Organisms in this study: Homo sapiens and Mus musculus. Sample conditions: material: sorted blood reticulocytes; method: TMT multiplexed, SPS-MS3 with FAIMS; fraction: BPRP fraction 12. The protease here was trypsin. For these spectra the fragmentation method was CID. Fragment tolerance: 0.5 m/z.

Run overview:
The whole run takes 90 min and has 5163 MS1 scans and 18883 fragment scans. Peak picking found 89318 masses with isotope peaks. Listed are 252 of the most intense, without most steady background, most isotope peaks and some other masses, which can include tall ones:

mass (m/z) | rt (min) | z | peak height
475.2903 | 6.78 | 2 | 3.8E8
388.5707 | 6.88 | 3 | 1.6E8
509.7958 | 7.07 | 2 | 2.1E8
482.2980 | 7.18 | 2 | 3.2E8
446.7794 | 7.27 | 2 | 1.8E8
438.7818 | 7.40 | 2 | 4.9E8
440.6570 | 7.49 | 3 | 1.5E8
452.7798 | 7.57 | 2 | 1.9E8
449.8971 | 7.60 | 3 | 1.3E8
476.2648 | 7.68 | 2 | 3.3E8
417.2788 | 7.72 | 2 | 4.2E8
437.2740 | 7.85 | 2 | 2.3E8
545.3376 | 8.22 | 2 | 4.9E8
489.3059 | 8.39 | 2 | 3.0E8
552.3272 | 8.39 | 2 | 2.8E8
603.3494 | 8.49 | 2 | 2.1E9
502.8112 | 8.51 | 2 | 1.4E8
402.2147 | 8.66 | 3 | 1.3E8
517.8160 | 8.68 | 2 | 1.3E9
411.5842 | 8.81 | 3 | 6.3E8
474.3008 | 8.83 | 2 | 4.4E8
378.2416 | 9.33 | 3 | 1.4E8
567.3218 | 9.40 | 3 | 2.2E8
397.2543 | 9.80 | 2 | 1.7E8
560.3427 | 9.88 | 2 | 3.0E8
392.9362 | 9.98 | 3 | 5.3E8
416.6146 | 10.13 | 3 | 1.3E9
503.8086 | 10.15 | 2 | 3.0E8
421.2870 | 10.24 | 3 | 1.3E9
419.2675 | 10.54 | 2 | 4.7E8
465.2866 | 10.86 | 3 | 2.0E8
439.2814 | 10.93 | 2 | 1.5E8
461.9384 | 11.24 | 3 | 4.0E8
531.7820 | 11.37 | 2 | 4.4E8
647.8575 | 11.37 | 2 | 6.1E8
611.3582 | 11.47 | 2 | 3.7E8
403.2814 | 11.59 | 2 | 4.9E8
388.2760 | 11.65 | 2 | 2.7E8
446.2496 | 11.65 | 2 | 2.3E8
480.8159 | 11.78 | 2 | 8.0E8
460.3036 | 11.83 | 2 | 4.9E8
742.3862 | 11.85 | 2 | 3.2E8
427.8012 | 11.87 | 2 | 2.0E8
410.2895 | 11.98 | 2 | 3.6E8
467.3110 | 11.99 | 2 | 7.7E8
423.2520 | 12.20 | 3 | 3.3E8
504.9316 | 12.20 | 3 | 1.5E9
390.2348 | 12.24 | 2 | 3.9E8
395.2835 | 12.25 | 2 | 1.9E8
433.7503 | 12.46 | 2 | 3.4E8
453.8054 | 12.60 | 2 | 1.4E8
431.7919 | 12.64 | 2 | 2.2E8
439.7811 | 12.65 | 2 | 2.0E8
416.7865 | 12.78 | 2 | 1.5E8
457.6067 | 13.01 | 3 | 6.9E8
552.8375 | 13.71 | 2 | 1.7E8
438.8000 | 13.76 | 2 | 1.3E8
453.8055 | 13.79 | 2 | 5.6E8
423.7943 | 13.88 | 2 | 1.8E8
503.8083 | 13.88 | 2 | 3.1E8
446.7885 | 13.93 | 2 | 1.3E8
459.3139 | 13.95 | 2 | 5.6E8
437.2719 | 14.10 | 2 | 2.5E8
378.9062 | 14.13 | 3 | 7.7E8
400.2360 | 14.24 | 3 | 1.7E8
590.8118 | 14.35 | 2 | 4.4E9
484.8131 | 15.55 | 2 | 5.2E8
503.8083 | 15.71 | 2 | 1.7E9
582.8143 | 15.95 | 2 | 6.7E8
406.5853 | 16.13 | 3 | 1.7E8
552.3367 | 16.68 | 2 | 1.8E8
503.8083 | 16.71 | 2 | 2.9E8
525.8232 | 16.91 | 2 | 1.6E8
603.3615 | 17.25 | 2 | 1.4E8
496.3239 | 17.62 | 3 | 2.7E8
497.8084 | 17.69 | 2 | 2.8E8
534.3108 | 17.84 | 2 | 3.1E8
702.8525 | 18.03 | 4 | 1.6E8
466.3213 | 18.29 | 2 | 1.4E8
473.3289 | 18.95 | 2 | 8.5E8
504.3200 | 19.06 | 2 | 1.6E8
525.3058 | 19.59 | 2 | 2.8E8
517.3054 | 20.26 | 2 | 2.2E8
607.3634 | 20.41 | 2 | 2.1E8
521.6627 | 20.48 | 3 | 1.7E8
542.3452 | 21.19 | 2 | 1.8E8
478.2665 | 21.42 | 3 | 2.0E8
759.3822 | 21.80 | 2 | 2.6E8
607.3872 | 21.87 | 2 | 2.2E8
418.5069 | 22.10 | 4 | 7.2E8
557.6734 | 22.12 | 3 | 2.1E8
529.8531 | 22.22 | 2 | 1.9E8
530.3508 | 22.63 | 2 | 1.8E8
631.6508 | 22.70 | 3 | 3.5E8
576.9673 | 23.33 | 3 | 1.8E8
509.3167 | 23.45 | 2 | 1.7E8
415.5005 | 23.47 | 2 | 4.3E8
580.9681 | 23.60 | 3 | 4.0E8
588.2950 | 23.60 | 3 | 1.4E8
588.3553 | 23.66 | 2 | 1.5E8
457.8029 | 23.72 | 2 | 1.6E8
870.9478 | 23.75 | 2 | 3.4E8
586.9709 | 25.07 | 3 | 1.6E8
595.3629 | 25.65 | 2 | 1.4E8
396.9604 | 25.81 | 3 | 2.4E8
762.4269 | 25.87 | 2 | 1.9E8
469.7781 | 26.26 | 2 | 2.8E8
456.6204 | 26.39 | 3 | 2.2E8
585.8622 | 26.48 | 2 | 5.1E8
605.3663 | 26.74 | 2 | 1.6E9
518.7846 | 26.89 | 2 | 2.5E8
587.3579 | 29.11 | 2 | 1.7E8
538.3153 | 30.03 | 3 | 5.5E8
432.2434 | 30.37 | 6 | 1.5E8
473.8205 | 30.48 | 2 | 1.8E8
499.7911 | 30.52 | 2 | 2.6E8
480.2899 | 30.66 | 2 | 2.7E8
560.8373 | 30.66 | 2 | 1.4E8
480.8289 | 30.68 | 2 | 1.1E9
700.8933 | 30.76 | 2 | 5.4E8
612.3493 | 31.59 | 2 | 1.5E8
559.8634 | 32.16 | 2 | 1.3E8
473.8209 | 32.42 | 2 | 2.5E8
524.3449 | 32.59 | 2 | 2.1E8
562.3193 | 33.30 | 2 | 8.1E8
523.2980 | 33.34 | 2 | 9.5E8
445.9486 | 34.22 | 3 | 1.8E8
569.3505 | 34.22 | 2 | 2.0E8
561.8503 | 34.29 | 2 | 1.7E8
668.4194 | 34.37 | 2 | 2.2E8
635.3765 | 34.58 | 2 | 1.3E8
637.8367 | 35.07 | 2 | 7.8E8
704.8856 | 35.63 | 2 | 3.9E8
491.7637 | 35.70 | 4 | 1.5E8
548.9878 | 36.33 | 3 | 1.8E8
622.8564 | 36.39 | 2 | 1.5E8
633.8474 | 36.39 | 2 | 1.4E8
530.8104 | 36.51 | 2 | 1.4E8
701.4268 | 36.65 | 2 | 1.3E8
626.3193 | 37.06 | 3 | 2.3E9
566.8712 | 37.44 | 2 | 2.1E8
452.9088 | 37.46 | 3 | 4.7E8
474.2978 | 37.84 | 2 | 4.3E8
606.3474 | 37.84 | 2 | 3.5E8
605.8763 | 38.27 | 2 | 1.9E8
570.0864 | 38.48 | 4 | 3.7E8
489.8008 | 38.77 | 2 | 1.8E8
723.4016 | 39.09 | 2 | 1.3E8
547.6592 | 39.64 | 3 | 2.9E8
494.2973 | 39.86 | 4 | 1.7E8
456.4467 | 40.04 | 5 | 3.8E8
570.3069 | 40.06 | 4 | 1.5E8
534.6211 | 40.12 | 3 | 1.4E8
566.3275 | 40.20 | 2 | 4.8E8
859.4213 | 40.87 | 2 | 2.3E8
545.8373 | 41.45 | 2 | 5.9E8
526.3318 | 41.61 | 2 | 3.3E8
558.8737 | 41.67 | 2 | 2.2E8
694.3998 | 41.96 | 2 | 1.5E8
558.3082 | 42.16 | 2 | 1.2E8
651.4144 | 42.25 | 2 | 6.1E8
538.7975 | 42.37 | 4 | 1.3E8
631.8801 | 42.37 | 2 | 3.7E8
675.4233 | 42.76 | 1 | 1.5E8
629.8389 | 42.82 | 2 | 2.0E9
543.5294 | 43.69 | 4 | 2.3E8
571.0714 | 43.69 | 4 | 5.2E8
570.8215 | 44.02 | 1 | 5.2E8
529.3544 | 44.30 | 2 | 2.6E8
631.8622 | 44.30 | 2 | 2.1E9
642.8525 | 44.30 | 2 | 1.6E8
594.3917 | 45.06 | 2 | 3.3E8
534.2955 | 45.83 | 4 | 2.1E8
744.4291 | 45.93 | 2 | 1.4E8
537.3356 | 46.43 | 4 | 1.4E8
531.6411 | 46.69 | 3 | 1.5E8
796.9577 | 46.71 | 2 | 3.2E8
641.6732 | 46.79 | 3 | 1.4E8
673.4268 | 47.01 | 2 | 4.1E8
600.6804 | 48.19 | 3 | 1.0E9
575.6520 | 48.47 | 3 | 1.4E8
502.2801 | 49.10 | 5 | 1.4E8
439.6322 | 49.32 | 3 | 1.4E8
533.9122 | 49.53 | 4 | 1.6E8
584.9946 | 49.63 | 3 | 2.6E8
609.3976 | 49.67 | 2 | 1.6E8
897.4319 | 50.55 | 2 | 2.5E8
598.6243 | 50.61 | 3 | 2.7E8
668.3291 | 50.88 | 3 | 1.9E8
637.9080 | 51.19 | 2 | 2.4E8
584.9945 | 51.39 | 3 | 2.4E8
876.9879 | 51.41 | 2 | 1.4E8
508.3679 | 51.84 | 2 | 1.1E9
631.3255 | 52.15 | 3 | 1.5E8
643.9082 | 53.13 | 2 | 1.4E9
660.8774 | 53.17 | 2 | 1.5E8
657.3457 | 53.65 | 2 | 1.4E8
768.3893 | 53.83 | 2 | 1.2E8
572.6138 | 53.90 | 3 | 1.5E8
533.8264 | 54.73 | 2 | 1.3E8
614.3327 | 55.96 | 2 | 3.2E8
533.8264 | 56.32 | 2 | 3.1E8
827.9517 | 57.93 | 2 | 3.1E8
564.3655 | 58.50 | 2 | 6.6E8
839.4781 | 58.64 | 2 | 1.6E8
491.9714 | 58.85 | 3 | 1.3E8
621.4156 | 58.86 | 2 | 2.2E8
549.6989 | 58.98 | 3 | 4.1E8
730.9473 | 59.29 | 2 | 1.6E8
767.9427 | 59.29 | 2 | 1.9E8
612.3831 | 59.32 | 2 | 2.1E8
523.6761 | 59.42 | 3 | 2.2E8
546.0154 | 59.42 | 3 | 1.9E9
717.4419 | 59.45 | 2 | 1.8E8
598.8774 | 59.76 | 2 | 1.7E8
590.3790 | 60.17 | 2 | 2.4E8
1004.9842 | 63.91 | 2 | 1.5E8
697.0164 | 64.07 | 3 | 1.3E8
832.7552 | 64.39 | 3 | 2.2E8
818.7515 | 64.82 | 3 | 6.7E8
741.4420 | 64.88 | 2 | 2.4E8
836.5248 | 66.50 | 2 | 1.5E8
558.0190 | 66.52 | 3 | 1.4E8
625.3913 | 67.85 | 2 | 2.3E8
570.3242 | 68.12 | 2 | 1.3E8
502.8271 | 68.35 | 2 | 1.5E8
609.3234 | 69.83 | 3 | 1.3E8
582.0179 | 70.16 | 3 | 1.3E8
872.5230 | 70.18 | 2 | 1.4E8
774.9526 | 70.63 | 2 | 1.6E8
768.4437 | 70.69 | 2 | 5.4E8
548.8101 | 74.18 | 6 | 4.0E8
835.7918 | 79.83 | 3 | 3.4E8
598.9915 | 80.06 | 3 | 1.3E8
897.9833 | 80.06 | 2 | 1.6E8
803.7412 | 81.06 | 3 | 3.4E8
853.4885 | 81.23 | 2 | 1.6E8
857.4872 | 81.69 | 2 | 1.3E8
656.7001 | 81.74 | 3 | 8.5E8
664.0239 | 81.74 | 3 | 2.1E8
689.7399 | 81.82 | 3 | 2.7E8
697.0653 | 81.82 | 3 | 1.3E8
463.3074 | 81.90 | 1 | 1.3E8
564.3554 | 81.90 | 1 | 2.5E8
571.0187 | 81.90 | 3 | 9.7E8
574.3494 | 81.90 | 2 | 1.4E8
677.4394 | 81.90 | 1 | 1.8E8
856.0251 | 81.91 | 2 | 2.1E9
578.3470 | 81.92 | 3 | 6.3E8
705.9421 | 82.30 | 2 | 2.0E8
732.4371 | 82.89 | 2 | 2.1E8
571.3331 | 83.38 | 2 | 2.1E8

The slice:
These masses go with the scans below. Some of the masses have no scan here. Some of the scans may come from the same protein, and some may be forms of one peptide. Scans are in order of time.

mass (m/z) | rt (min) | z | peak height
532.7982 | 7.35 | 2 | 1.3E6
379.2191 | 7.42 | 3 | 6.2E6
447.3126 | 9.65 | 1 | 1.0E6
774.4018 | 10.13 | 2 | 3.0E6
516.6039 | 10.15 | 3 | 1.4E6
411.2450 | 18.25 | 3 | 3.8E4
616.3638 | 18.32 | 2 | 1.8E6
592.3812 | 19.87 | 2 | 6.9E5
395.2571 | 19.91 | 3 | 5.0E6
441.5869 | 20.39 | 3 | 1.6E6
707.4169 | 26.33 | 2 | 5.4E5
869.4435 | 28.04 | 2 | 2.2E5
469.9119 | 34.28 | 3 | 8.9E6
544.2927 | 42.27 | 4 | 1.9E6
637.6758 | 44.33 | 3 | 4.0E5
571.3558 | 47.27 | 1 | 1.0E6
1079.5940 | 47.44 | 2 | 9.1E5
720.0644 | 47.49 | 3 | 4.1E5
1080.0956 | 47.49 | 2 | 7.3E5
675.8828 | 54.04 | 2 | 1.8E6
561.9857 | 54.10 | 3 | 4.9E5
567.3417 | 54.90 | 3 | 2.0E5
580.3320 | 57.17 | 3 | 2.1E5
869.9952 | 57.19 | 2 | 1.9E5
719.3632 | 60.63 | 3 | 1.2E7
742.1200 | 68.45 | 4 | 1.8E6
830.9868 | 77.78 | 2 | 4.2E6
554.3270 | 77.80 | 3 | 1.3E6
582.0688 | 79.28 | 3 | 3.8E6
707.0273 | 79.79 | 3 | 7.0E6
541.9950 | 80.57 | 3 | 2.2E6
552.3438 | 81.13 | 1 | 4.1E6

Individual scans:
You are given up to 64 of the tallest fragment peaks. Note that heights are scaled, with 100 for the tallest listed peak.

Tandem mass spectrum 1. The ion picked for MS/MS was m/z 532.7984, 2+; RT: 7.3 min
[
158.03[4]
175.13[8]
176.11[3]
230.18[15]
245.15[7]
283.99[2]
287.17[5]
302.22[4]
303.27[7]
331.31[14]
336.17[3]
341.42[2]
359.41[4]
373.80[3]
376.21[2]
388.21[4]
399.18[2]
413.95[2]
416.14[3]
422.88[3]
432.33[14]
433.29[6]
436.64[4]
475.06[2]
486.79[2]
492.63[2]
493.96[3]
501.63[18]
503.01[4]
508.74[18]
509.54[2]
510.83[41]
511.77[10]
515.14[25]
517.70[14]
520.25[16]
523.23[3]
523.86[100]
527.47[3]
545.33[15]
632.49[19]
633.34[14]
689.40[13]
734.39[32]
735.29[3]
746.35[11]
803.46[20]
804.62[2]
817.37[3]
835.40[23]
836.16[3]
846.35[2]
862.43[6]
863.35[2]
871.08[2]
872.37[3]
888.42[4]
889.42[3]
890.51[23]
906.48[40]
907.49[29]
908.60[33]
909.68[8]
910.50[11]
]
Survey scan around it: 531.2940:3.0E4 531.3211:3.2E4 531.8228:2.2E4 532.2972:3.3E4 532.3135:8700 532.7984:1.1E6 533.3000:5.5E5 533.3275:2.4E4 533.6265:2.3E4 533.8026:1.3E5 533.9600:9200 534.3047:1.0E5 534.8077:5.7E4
Call: (+229.16)-TTAVSSNR
Assignment confidence: 85%
What each peak is:
y1	175.13
y3	376.21
y6	633.34
y7	734.39
b1	331.31
b2	432.33
b5	689.40
b7	890.51
y1-NH3	158.03
y5-NH3	545.33
a1	303.27
parent-H2O(2+)	523.86
y7 iso1	735.29

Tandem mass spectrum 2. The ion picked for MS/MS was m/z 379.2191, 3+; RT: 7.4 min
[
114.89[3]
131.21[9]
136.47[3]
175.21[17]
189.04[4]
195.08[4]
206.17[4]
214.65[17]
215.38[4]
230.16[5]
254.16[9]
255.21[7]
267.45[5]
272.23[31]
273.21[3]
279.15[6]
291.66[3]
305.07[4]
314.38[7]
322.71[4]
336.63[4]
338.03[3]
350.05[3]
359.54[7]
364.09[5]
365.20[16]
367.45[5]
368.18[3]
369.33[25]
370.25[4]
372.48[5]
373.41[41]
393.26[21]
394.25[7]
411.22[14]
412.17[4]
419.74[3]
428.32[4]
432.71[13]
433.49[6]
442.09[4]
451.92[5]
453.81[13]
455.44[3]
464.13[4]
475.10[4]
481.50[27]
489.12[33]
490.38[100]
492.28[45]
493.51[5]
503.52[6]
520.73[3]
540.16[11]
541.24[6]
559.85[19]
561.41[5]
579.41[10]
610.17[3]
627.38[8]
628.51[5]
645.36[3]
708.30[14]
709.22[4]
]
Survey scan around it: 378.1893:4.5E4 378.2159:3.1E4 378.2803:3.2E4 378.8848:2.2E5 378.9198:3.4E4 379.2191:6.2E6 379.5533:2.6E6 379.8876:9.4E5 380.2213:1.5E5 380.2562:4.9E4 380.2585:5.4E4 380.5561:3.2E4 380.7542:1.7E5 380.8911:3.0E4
Call: (+229.16)-YVSERPR
Assignment confidence: 99%
What each peak is:
y1	175.21
y2	272.23
y3	428.32
y3(2+)	214.65
y4(2+)	279.15
y5(2+)	322.71
b1	393.26
b2	492.28
b3	579.41
b4	708.30
b5(2+)	432.71
b6(2+)	481.50
y2-H2O	254.16
y3-NH3	411.22
b3-H2O	561.41
a1	365.20
parent-H2O(3+)	373.41
b1 iso1	394.25
y3-NH3 iso1	412.17
b4 iso1	709.22

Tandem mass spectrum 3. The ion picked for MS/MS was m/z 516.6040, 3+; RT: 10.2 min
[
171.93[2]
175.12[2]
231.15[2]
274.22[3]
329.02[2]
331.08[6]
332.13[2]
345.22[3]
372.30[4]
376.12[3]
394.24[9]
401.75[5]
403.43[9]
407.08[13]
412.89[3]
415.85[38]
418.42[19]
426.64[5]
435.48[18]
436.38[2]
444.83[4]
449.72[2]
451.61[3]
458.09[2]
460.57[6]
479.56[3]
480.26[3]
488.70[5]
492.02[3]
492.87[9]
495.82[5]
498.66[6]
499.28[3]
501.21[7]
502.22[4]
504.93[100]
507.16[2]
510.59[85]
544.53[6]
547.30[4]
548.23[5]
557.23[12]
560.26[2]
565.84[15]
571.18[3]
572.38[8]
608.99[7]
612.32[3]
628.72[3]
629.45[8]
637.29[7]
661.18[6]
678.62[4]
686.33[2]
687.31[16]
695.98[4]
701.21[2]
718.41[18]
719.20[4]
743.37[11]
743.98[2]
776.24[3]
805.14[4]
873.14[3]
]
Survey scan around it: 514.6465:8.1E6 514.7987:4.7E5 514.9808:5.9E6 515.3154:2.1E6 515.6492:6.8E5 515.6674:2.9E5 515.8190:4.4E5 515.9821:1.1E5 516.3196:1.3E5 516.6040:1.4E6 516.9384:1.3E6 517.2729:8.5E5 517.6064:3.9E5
Call: (+229.16)-ISAAGNSGNESGVR
Assignment confidence: 99%
What each peak is:
y1	175.12
y4	418.42
y5	547.30
y6	661.18
y7	718.41
y8(2+)	403.43
y10(2+)	488.70
b4	572.38
b5	629.45
b6	743.37
b7(2+)	415.85
b10(2+)	565.84
b13(2+)	687.31
y8-H2O(2+)	394.24
b8-H2O(2+)	435.48
b10-H2O(2+) or b10-NH3(2+)	557.23
parent-H2O(3+)	510.59

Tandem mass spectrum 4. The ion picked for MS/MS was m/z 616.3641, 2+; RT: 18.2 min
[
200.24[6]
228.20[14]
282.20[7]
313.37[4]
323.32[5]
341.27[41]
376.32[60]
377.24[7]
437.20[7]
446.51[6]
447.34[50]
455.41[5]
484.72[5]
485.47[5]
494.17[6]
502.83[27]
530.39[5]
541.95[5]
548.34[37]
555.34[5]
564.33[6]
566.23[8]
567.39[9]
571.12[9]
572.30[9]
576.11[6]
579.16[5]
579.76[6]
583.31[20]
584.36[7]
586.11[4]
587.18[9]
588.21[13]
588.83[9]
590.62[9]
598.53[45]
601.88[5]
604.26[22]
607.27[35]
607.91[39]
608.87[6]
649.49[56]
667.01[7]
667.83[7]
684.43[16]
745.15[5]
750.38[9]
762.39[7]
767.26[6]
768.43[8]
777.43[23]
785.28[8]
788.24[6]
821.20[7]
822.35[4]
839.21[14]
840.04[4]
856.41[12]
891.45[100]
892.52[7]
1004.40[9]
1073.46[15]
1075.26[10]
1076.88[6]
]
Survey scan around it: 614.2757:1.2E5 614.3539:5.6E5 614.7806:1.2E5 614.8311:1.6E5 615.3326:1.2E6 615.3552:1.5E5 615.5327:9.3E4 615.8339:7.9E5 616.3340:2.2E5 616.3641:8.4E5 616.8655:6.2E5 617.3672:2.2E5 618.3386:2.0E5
Call: NLINQTTAK(+229.16)
Assignment confidence: 99%
What each peak is:
y1	376.32
y2	447.34
y3	548.34
y4	649.49
y5	777.43
y6	891.45
y7(2+)	502.83
b2	228.20
b3	341.27
b4	455.41
b5	583.31
b6	684.43
b7	785.28
b8	856.41
y3-H2O	530.39
b3-H2O	323.32
b5-NH3	566.23
b7-NH3	768.43
a2	200.24
a3	313.37
a5	555.34
parent-H2O(2+)	607.27
y1 iso1	377.24
b5 iso1	584.36
y6 iso1	892.52

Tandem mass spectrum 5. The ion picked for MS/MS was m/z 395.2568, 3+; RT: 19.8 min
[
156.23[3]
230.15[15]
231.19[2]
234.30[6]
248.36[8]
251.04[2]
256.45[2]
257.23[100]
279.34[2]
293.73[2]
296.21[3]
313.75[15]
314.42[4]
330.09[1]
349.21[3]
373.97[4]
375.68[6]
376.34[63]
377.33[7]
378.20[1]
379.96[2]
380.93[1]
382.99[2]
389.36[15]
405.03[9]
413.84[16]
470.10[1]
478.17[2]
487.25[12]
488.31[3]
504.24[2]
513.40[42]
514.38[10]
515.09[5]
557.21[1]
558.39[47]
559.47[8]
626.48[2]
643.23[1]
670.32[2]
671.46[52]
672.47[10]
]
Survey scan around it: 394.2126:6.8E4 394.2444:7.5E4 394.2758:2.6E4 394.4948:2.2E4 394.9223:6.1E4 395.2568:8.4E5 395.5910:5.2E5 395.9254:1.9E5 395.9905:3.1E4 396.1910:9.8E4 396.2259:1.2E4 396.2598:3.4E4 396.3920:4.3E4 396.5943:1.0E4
Call: (+229.16)-ASVALHK(+229.16)
Assignment confidence: 95%
What each peak is:
y1	376.34
y2	513.40
y2(2+)	257.23
y3(2+)	313.75
y4(2+)	349.21
b3	487.25
b4	558.39
b5	671.46
b6(2+)	405.03
parent-H2O(3+)	389.36
y1 iso1	377.33
b3 iso1	488.31
y2 iso1	514.38
b4 iso1	559.47
b5 iso1	672.47

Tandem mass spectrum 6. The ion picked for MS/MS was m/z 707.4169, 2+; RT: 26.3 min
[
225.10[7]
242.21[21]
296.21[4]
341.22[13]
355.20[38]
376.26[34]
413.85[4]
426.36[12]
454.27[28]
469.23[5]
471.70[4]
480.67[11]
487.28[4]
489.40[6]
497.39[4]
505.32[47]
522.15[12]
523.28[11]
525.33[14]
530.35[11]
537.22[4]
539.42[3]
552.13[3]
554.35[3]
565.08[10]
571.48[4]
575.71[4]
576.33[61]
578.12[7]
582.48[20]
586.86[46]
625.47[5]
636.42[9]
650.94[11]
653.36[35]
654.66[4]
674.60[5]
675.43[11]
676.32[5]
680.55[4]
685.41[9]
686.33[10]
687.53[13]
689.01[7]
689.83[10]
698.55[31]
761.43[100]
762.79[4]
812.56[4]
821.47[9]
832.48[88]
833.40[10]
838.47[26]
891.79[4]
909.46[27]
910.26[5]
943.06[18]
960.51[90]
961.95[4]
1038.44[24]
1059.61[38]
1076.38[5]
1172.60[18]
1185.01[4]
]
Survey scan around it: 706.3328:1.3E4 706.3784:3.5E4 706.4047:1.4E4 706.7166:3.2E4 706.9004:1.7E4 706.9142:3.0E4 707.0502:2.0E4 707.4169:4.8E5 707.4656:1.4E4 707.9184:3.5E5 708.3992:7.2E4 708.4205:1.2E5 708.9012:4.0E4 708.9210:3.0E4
Call: LQLVQAGQAEK(+229.16)
Assignment confidence: 99%
What each peak is:
y1	376.26
y2	505.32
y3	576.33
y5	761.43
y6	832.48
y7	960.51
y7(2+)	480.67
y8	1059.61
y8(2+)	530.35
y9	1172.60
y9(2+)	586.86
y10(2+)	650.94
b2	242.21
b3	355.20
b4	454.27
b5	582.48
b6	653.36
b8	838.47
b9	909.46
b10	1038.44
y2-H2O	487.28
y4-H2O	686.33
y7-H2O(2+)	471.70
b2-NH3	225.10
b6-NH3	636.42
b8-NH3	821.47
a4	426.36
a5	554.35
a6	625.47
parent-H2O(2+)	698.55
y6 iso1	833.40
b9 iso1	910.26

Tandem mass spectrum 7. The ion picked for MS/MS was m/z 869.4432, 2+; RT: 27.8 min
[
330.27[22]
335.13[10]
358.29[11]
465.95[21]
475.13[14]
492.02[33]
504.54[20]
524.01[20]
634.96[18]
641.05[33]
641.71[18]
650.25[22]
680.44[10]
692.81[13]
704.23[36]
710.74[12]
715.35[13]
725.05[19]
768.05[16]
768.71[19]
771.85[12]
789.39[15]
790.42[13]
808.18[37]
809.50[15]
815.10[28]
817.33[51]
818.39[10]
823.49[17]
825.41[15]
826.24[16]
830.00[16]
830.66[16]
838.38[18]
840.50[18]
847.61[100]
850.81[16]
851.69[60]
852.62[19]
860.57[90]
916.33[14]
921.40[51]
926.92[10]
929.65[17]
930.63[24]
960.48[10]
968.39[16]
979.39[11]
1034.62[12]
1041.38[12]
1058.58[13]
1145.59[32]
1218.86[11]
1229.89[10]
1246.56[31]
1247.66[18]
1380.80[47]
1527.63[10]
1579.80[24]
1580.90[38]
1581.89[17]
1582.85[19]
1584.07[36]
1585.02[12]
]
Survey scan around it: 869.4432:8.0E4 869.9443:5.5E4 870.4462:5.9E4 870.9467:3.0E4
Call: (+229.16)-QGC(+57.02)EIIQSTPYGR
Assignment confidence: 99%
What each peak is:
y4	492.02
y6	680.44
y7	808.18
y8	921.40
y9	1034.62
y12	1380.80
b1	358.29
b4	704.23
b5	817.33
b7	1058.58
b8	1145.59
b9	1246.56
y4-NH3	475.13
b7-NH3	1041.38
a1	330.27
a5	789.39
parent-H2O(2+)	860.57
b5 iso1	818.39
b9 iso1	1247.66

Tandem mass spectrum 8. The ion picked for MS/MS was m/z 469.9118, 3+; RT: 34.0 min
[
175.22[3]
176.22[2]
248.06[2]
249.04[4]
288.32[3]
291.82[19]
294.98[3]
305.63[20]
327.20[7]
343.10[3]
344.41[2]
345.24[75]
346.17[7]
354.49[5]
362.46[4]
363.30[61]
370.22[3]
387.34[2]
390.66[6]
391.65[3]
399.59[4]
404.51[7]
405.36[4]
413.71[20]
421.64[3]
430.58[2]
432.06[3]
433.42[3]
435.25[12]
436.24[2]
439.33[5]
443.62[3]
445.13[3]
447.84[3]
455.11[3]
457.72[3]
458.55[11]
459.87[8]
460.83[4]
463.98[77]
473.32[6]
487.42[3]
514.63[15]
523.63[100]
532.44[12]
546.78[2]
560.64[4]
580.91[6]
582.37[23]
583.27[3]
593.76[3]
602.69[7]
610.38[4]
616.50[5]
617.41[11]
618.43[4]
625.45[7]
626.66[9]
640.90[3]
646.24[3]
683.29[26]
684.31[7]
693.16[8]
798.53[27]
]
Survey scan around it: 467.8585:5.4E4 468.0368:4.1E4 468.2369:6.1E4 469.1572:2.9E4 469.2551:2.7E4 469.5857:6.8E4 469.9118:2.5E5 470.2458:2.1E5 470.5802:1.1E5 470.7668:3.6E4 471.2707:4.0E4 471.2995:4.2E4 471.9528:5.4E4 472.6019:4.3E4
Call: (+229.16)-DQHDTFFLR
Assignment confidence: 99%
What each peak is:
y1	175.22
y2	288.32
y3	435.25
y4(2+)	291.82
y5	683.29
y6	798.53
y8(2+)	532.44
b1	345.24
b2	473.32
b3	610.38
b3(2+)	305.63
b4(2+)	363.30
b5(2+)	413.71
b8(2+)	617.41
y4 or a3	582.37
parent-H2O(3+)	463.98
y3 iso1	436.24
y5 iso1	684.31

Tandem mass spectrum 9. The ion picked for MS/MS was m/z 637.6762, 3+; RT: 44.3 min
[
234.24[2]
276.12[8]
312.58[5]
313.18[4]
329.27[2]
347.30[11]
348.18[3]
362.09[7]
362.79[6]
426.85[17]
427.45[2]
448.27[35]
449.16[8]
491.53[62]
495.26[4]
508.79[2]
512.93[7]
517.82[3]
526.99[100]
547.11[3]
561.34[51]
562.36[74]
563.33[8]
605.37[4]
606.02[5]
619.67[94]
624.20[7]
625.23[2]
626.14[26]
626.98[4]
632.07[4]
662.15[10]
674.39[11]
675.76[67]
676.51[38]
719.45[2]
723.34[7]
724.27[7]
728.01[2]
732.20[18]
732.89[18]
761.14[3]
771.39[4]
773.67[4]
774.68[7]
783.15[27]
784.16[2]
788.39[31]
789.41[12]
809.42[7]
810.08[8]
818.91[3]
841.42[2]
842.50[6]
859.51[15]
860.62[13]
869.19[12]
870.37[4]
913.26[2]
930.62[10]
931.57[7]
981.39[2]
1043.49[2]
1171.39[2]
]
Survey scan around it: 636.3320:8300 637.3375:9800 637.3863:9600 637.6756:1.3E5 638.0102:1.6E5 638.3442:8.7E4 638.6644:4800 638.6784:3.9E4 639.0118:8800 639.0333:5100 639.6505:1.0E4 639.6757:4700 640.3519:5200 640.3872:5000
Call: (+229.16)-QHEVEEAANILTATR
Assignment confidence: 99%
What each peak is:
y2	276.12
y3	347.30
y4	448.27
y5	561.34
y6	674.39
y7	788.39
y8	859.51
y9	930.62
b2	495.26
b3	624.20
b5(2+)	426.85
b6	981.39
b6(2+)	491.53
b7(2+)	526.99
b8(2+)	562.36
b9(2+)	619.67
b10(2+)	675.76
b11(2+)	732.20
b12(2+)	783.15
b14(2+)	869.19
y3-H2O	329.27
y8-NH3	842.50
y4 iso1	449.16
b3 iso1	625.23
y7 iso1	789.41
y9 iso1	931.57

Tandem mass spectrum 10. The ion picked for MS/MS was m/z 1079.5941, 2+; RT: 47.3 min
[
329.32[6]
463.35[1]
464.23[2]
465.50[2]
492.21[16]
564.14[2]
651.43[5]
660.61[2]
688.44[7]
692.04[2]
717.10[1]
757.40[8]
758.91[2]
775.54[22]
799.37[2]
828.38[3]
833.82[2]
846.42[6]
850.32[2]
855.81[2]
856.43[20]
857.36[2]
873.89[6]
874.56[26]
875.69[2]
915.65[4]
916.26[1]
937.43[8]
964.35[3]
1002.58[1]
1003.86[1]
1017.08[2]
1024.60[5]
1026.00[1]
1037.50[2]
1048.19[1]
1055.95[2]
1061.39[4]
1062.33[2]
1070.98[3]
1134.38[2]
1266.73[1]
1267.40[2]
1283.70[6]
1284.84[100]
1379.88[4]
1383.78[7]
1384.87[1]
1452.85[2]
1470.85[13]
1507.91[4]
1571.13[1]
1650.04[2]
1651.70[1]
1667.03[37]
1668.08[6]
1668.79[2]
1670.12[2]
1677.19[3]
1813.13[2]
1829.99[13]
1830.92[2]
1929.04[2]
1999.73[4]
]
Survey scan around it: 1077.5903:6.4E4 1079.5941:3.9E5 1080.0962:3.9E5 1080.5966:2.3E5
Call: (+229.16)-VYPVSVPYSSAQSTSK(+229.16)
Assignment confidence: 99%
What each peak is:
y2	463.35
y4	651.43
y7	937.43
y8	1024.60
y10	1284.84
y11	1383.78
y12	1470.85
y14	1667.03
y15	1829.99
y15(2+)	915.65
b1	329.32
b2	492.21
b4	688.44
b5	775.54
b6	874.56
b11	1379.88
b12	1507.91
y10-H2O	1266.73
y12-H2O	1452.85
b5-H2O	757.40
b6-H2O	856.43
a4	660.61
b6-H2O iso1	857.36
b6 iso1	875.69
y11 iso1	1384.87
y14 iso1	1668.08
y15 iso1	1830.92

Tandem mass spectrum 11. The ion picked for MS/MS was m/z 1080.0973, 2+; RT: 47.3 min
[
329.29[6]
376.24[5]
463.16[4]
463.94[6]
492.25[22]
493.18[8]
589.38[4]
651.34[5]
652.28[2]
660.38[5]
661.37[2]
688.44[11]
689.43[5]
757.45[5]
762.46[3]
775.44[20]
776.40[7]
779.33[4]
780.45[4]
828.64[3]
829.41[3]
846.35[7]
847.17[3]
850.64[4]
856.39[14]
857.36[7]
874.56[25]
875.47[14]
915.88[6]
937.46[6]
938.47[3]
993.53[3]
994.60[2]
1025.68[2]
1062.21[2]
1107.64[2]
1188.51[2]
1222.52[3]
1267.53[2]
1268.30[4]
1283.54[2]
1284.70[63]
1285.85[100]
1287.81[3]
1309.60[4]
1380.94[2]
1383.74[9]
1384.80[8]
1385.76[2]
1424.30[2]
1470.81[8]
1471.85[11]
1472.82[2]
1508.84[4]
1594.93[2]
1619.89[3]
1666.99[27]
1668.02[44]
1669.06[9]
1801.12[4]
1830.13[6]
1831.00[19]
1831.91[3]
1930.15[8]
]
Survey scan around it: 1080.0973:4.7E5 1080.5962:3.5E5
Call: (+229.16)-VYPVSVPYSSAQSTSK(+229.16) with an M+1 precursor
Assignment confidence: 98%
What each peak is:
y1	376.24
y4	651.34
y5	779.33
y6	850.64
y7	937.46
y10	1284.70
y11	1383.74
y12	1470.81
y14	1666.99
b1	329.29
b2	492.25
b3	589.38
b4	688.44
b5	775.44
b6	874.56
b13	1594.93
y5-NH3	762.46
b5-H2O	757.45
a4	660.38
b2 iso1	493.18
y4 iso1	652.28
b4 iso1	689.43
b5 iso1	776.40
b6 iso1	875.47
y7 iso1	938.47
y11 iso1	1384.80

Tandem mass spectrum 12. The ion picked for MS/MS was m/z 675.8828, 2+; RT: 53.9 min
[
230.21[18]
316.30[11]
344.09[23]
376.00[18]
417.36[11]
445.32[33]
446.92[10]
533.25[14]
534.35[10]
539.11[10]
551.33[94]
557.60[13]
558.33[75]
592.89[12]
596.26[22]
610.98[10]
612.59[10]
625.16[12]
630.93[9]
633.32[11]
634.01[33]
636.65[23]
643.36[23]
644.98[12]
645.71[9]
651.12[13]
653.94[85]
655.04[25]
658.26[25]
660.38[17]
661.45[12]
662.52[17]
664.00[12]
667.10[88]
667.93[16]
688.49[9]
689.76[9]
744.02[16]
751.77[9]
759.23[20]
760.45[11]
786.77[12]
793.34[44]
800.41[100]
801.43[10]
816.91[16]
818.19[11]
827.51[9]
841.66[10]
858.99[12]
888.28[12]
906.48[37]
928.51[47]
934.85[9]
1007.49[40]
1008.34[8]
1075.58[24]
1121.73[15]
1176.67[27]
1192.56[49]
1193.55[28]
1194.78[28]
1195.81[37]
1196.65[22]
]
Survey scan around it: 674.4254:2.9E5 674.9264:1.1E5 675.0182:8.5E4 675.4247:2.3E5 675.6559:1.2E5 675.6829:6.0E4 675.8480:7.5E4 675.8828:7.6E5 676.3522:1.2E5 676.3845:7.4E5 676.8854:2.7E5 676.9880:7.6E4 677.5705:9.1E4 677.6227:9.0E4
Call: (+229.16)-NTILEQFTR
Assignment confidence: 99%
What each peak is:
y4	551.33
y6	793.34
y7	906.48
y8	1007.49
b1	344.09
b2	445.32
b3	558.33
b5	800.41
b6	928.51
b7	1075.58
b8	1176.67
y4-H2O	533.25
a1	316.30
parent-H2O(2+)	667.10
b5 iso1	801.43
y8 iso1	1008.34

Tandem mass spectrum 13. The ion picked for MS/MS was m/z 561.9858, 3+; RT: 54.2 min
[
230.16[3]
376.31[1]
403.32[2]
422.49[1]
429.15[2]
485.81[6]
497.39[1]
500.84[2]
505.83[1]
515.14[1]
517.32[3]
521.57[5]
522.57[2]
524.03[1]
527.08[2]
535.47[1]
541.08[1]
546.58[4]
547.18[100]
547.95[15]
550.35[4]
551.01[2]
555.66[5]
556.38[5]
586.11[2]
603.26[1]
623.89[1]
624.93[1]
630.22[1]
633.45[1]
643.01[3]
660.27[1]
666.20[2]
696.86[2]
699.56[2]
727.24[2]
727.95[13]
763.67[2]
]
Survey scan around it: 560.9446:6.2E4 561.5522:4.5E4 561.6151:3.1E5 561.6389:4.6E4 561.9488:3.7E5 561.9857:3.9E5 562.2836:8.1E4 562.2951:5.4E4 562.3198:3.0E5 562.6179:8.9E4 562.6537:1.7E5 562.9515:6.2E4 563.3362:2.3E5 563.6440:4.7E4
Call: not identified

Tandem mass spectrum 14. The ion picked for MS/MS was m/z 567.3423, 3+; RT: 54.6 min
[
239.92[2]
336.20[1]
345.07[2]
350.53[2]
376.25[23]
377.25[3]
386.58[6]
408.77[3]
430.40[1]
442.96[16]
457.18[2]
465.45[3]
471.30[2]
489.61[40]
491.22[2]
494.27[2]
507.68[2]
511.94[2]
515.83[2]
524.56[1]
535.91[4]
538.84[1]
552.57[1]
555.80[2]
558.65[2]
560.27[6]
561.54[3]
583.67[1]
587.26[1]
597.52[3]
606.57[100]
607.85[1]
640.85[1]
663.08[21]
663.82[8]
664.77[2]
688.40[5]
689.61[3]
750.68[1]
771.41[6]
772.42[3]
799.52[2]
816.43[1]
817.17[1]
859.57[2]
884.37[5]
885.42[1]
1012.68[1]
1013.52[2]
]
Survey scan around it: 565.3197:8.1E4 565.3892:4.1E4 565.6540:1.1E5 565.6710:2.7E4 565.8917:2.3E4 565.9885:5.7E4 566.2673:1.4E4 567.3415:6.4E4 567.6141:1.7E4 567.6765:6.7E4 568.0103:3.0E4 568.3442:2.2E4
Call: (+229.16)-DAVNAAIQQAIK(+229.16)
Assignment confidence: 99%
What each peak is:
y1	376.25
y2	489.61
y3	560.27
y4	688.40
y5(2+)	408.77
y6(2+)	465.45
b6	771.41
b7	884.37
b7(2+)	442.96
b10(2+)	606.57
b11(2+)	663.08
b10-H2O(2+)	597.52
b6 iso1	772.42
b7 iso1	885.42

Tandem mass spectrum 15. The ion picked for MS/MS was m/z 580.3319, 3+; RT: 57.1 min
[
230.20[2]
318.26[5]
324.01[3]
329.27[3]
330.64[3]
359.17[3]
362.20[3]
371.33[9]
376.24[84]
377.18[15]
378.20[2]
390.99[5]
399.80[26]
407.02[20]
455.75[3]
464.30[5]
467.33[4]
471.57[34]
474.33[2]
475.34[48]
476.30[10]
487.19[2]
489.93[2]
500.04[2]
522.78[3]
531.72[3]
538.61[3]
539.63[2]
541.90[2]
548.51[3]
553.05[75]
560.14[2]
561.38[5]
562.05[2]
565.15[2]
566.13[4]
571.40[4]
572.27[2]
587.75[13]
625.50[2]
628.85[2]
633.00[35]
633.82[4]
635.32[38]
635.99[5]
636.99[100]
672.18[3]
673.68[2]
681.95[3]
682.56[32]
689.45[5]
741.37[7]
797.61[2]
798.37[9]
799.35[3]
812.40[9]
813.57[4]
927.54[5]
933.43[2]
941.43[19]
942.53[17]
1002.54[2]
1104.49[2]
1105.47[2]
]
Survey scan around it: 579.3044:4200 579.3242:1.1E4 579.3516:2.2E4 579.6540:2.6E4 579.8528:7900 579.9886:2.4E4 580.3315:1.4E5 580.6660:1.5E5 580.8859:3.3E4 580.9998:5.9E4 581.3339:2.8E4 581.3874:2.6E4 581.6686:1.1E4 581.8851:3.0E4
Call: (+229.16)-VPTTLAEYC(+57.02)VK(+229.16)
Assignment confidence: 99%
What each peak is:
y1	376.24
y2	475.34
y3	635.32
y3(2+)	318.26
y4	798.37
y4(2+)	399.80
y5	927.54
y5(2+)	464.30
b1	329.27
b5	741.37
b5(2+)	371.33
b6	812.40
b6(2+)	407.02
b7	941.43
b7(2+)	471.57
b8	1104.49
b8(2+)	553.05
b9(2+)	633.00
b10(2+)	682.56
y1-NH3	359.17
b5-H2O(2+)	362.20
y1 iso1	377.18
y2 iso1	476.30
y4 iso1	799.35
b6 iso1	813.57

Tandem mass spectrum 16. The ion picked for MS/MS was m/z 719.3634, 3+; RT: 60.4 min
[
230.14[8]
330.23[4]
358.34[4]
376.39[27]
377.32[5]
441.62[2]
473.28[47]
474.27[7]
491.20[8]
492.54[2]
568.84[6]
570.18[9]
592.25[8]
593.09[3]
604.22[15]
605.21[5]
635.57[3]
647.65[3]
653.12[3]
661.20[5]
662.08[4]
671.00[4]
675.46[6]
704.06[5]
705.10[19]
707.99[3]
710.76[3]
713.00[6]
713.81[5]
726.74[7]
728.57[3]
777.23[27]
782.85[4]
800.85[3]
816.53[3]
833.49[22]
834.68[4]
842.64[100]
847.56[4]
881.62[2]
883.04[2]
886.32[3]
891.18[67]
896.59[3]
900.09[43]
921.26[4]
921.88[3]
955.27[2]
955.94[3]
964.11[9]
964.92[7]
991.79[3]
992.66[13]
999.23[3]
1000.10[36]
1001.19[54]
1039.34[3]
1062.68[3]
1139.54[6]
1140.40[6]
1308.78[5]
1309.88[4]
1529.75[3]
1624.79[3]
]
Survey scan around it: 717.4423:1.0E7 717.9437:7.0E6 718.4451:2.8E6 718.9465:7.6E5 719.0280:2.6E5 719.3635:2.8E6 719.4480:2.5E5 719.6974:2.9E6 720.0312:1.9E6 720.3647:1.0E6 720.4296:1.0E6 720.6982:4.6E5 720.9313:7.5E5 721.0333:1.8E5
Call: no peptide assigned

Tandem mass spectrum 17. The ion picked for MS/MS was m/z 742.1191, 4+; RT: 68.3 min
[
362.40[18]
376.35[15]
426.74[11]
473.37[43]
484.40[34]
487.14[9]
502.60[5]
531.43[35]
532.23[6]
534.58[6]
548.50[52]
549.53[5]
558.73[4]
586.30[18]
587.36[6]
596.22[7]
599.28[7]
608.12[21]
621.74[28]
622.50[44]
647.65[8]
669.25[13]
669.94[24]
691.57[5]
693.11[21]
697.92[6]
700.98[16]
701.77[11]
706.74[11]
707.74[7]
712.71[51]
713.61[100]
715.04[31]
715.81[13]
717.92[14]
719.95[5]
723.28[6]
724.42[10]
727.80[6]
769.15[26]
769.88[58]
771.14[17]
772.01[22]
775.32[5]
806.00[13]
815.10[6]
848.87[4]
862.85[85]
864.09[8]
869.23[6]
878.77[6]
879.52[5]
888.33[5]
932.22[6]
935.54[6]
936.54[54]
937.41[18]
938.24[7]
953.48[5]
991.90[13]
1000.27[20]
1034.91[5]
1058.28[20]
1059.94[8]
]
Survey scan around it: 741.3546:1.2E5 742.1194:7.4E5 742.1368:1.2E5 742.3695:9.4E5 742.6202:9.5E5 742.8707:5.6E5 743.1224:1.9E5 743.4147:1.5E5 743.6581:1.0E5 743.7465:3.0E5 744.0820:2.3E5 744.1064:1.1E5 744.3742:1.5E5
Call: (+229.16)-EQVHEDQFWLSFEGRPMEDK(+229.16)
Assignment confidence: 99%
What each peak is:
y1	376.35
y7(2+)	531.43
y9(2+)	669.25
y10(2+)	712.71
y11(2+)	769.88
y12(2+)	862.85
y14(2+)	1000.27
b2	487.14
b3	586.30
b4	723.28
b4(2+)	362.40
b5(2+)	426.74
b6(2+)	484.40
b7(2+)	548.50
b8(2+)	621.74
b9(2+)	715.04
b11(2+)	815.10
b11-H2O(2+)	806.00
b3 iso1	587.36

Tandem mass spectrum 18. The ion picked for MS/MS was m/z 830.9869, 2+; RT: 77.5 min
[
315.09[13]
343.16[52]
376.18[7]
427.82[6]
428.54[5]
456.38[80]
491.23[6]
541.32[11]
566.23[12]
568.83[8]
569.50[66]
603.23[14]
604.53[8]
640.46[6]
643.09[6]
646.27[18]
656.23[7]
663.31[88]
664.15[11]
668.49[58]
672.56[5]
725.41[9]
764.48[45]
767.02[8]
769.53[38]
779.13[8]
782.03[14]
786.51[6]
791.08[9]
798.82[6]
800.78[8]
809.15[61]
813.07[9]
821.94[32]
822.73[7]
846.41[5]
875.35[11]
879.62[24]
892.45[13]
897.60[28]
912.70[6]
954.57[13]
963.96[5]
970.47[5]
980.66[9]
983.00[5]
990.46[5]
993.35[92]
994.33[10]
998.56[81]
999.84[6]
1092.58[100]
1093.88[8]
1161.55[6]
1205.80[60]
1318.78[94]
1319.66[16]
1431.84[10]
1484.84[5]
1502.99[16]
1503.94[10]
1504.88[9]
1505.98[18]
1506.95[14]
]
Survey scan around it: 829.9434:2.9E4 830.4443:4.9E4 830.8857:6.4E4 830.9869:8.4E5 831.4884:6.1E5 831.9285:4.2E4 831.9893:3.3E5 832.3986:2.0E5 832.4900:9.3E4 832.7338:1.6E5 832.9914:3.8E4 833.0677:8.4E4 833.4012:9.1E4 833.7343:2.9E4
Call: (+229.16)-ILIVTQTPPYMR
Assignment confidence: 99%
What each peak is:
y4	566.23
y5	663.31
y6	764.48
y7	892.45
y8	993.35
y9	1092.58
y10	1205.80
y10(2+)	603.23
y11	1318.78
b1	343.16
b2	456.38
b3	569.50
b4	668.49
b5	769.53
b6	897.60
b7	998.56
y5-NH3	646.27
y7-NH3	875.35
b6-H2O	879.62
b7-H2O	980.66
a1	315.09
a2	428.54
a3	541.32
a4	640.46
parent-H2O(2+)	821.94
y5 iso1	664.15
y8 iso1	994.33
y11 iso1	1319.66

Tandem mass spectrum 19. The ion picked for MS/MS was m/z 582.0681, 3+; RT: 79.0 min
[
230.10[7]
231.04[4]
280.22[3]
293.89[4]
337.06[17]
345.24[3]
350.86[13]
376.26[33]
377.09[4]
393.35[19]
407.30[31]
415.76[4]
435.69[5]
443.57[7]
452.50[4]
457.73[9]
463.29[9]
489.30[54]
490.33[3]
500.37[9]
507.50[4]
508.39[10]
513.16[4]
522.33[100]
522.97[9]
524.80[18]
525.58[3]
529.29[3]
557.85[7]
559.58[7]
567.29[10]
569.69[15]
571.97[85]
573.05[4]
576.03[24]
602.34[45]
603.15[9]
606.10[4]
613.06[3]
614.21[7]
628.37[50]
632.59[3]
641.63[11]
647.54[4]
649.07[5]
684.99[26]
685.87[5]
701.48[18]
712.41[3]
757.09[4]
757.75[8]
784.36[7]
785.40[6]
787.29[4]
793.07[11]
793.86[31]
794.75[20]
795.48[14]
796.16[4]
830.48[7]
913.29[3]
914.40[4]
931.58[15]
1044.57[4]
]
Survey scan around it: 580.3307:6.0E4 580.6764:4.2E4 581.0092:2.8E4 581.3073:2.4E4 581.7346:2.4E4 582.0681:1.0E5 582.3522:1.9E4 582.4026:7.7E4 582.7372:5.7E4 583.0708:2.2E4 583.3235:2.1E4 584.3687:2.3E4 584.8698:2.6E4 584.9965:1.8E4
Call: (+229.16)-K(+229.16)LLTEVILK(+229.16)
Assignment confidence: 99%
What each peak is:
y1	376.26
y2	489.30
y3	602.34
y4	701.48
y5	830.48
y5(2+)	415.76
y6	931.58
y7	1044.57
y7(2+)	522.97
b2(2+)	350.86
b3(2+)	407.30
b5(2+)	522.33
b6(2+)	571.97
b7(2+)	628.37
b8(2+)	684.99
b3-H2O	795.48
parent-H2O(3+)	576.03
y1 iso1	377.09
y2 iso1	490.33
y3 iso1	603.15

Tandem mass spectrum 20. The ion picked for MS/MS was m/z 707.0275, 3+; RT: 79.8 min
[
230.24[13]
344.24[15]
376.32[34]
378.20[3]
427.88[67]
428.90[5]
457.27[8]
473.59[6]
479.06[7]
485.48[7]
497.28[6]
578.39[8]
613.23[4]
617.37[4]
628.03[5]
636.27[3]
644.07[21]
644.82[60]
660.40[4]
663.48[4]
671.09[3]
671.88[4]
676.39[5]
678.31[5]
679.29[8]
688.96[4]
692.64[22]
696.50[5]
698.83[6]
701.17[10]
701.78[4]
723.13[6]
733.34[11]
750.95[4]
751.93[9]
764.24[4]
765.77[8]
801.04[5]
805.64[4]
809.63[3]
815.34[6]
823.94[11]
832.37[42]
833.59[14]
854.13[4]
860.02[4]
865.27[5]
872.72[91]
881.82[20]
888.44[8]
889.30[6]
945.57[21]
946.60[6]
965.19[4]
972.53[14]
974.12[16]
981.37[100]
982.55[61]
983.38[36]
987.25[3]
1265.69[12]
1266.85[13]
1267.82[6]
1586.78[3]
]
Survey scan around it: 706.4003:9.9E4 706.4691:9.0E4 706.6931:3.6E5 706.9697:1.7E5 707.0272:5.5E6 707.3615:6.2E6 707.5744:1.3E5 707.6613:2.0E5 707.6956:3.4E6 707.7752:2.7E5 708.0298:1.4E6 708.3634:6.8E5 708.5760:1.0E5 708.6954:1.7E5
Call: none found

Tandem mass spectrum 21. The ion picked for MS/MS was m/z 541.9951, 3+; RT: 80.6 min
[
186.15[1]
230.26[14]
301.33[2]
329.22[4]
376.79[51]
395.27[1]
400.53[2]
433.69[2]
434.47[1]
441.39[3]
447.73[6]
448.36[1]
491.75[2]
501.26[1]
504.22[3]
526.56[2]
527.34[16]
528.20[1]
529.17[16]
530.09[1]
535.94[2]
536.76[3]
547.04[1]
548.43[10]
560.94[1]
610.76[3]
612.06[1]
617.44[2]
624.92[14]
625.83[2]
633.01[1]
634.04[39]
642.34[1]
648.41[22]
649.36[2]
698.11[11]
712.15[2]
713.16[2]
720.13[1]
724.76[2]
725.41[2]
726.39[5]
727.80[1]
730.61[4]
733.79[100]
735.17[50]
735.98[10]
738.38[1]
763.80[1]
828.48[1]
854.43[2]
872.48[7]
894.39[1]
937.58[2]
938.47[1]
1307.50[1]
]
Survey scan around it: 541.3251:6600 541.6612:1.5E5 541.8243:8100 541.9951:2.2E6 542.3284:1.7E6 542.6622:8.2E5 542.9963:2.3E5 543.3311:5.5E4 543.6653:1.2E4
Call: (+229.16)-VAEITELIQK(+229.16) + a sodium ion in place of a proton (+21.982 Da) (site open)
Assignment confidence: 40%
What each peak is:
y3	617.44
y4	730.61
y5(2+)	441.39
y7(2+)	548.43
y9(2+)	648.41
b1	329.22
b3	529.17
b6(2+)	447.73
b9(2+)	624.92
b5-H2O	725.41
a1	301.33
b3 iso1	530.09

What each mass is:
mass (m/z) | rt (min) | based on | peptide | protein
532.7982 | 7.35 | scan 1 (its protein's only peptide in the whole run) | (+229.16)-TTAVSSNR | Uncharacterized protein FLJ40521 (Q8N7P7) (rests on one peptide)
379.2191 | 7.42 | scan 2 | (+229.16)-YVSERPR | Arfgef2
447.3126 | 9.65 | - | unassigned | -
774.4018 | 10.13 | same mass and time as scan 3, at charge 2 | (+229.16)-ISAAGNSGNESGVR | Ifih1
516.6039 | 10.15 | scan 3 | (+229.16)-ISAAGNSGNESGVR | Ifih1
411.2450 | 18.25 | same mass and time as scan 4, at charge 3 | NLINQTTAK(+229.16) | Arfgef2 (or a close relative)
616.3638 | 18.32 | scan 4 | NLINQTTAK(+229.16) | Arfgef2 (or a close relative)
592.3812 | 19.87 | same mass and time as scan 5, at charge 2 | (+229.16)-ASVALHK(+229.16) | Psmc4
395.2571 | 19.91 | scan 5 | (+229.16)-ASVALHK(+229.16) | Psmc4
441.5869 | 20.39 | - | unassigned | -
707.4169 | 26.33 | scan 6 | LQLVQAGQAEK(+229.16) | Farsa
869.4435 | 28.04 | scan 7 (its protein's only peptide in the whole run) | (+229.16)-QGC(+57.02)EIIQSTPYGR | Dennd4a (rests on one peptide)
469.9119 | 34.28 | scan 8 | (+229.16)-DQHDTFFLR | Farsa
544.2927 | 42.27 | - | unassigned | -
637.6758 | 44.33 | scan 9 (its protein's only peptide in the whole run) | (+229.16)-QHEVEEAANILTATR | Acap2 (rests on one peptide)
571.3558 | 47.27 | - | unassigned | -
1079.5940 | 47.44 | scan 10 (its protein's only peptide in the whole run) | (+229.16)-VYPVSVPYSSAQSTSK(+229.16) | Tab1 (rests on one peptide)
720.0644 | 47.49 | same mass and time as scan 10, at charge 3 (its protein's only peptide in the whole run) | (+229.16)-VYPVSVPYSSAQSTSK(+229.16) | Tab1 (rests on one peptide)
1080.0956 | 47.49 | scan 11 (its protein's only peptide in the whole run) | (+229.16)-VYPVSVPYSSAQSTSK(+229.16) with an M+1 precursor | Tab1 (rests on one peptide)
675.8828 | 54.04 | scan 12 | (+229.16)-NTILEQFTR | Ifih1
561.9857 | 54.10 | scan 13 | unassigned | -
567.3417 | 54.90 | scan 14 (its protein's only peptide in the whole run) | (+229.16)-DAVNAAIQQAIK(+229.16) | Znf622 (rests on one peptide)
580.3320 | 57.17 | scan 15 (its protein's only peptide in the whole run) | (+229.16)-VPTTLAEYC(+57.02)VK(+229.16) | Cdc34 (rests on one peptide)
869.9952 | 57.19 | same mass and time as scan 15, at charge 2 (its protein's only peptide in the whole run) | (+229.16)-VPTTLAEYC(+57.02)VK(+229.16) | Cdc34 (rests on one peptide)
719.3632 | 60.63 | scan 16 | unassigned | -
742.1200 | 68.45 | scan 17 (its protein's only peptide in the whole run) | (+229.16)-EQVHEDQFWLSFEGRPMEDK(+229.16) | Isg15 (rests on one peptide)
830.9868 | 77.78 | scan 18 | (+229.16)-ILIVTQTPPYMR | Larp1
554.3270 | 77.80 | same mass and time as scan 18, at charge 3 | (+229.16)-ILIVTQTPPYMR | Larp1
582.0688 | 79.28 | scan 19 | (+229.16)-K(+229.16)LLTEVILK(+229.16) | Farsa
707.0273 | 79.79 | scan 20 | unassigned | -
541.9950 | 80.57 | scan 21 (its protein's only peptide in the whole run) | (+229.16)-VAEITELIQK(+229.16) and a sodium ion in place of a proton (+21.982 Da), position not fixed by the fragments (only a guess) | Exosc9, if the peptide is right (rests on one peptide)
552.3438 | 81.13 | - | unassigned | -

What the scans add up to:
- Scans 2 and 4: 2 peptides of Brefeldin A-inhibited guanine nucleotide-exchange protein 2 (Arfgef2, A2A5R2). These scans cover residues 175-183 and 1307-1313 of its 1792 residues. 1 of the peptides could also come from a close relative.
- Scans 3 and 12: 2 peptides of Interferon-induced helicase C domain-containing protein 1 (Ifih1, Q8R5F7). These scans cover residues 152-165 and 706-714 of its 1025 residues.
- Scans 6, 8 and 19: 3 peptides of Phenylalanine--tRNA ligase alpha subunit (Farsa, Q8C0C7). These scans cover residues 140-150, 163-171 and 272-280 of its 508 residues.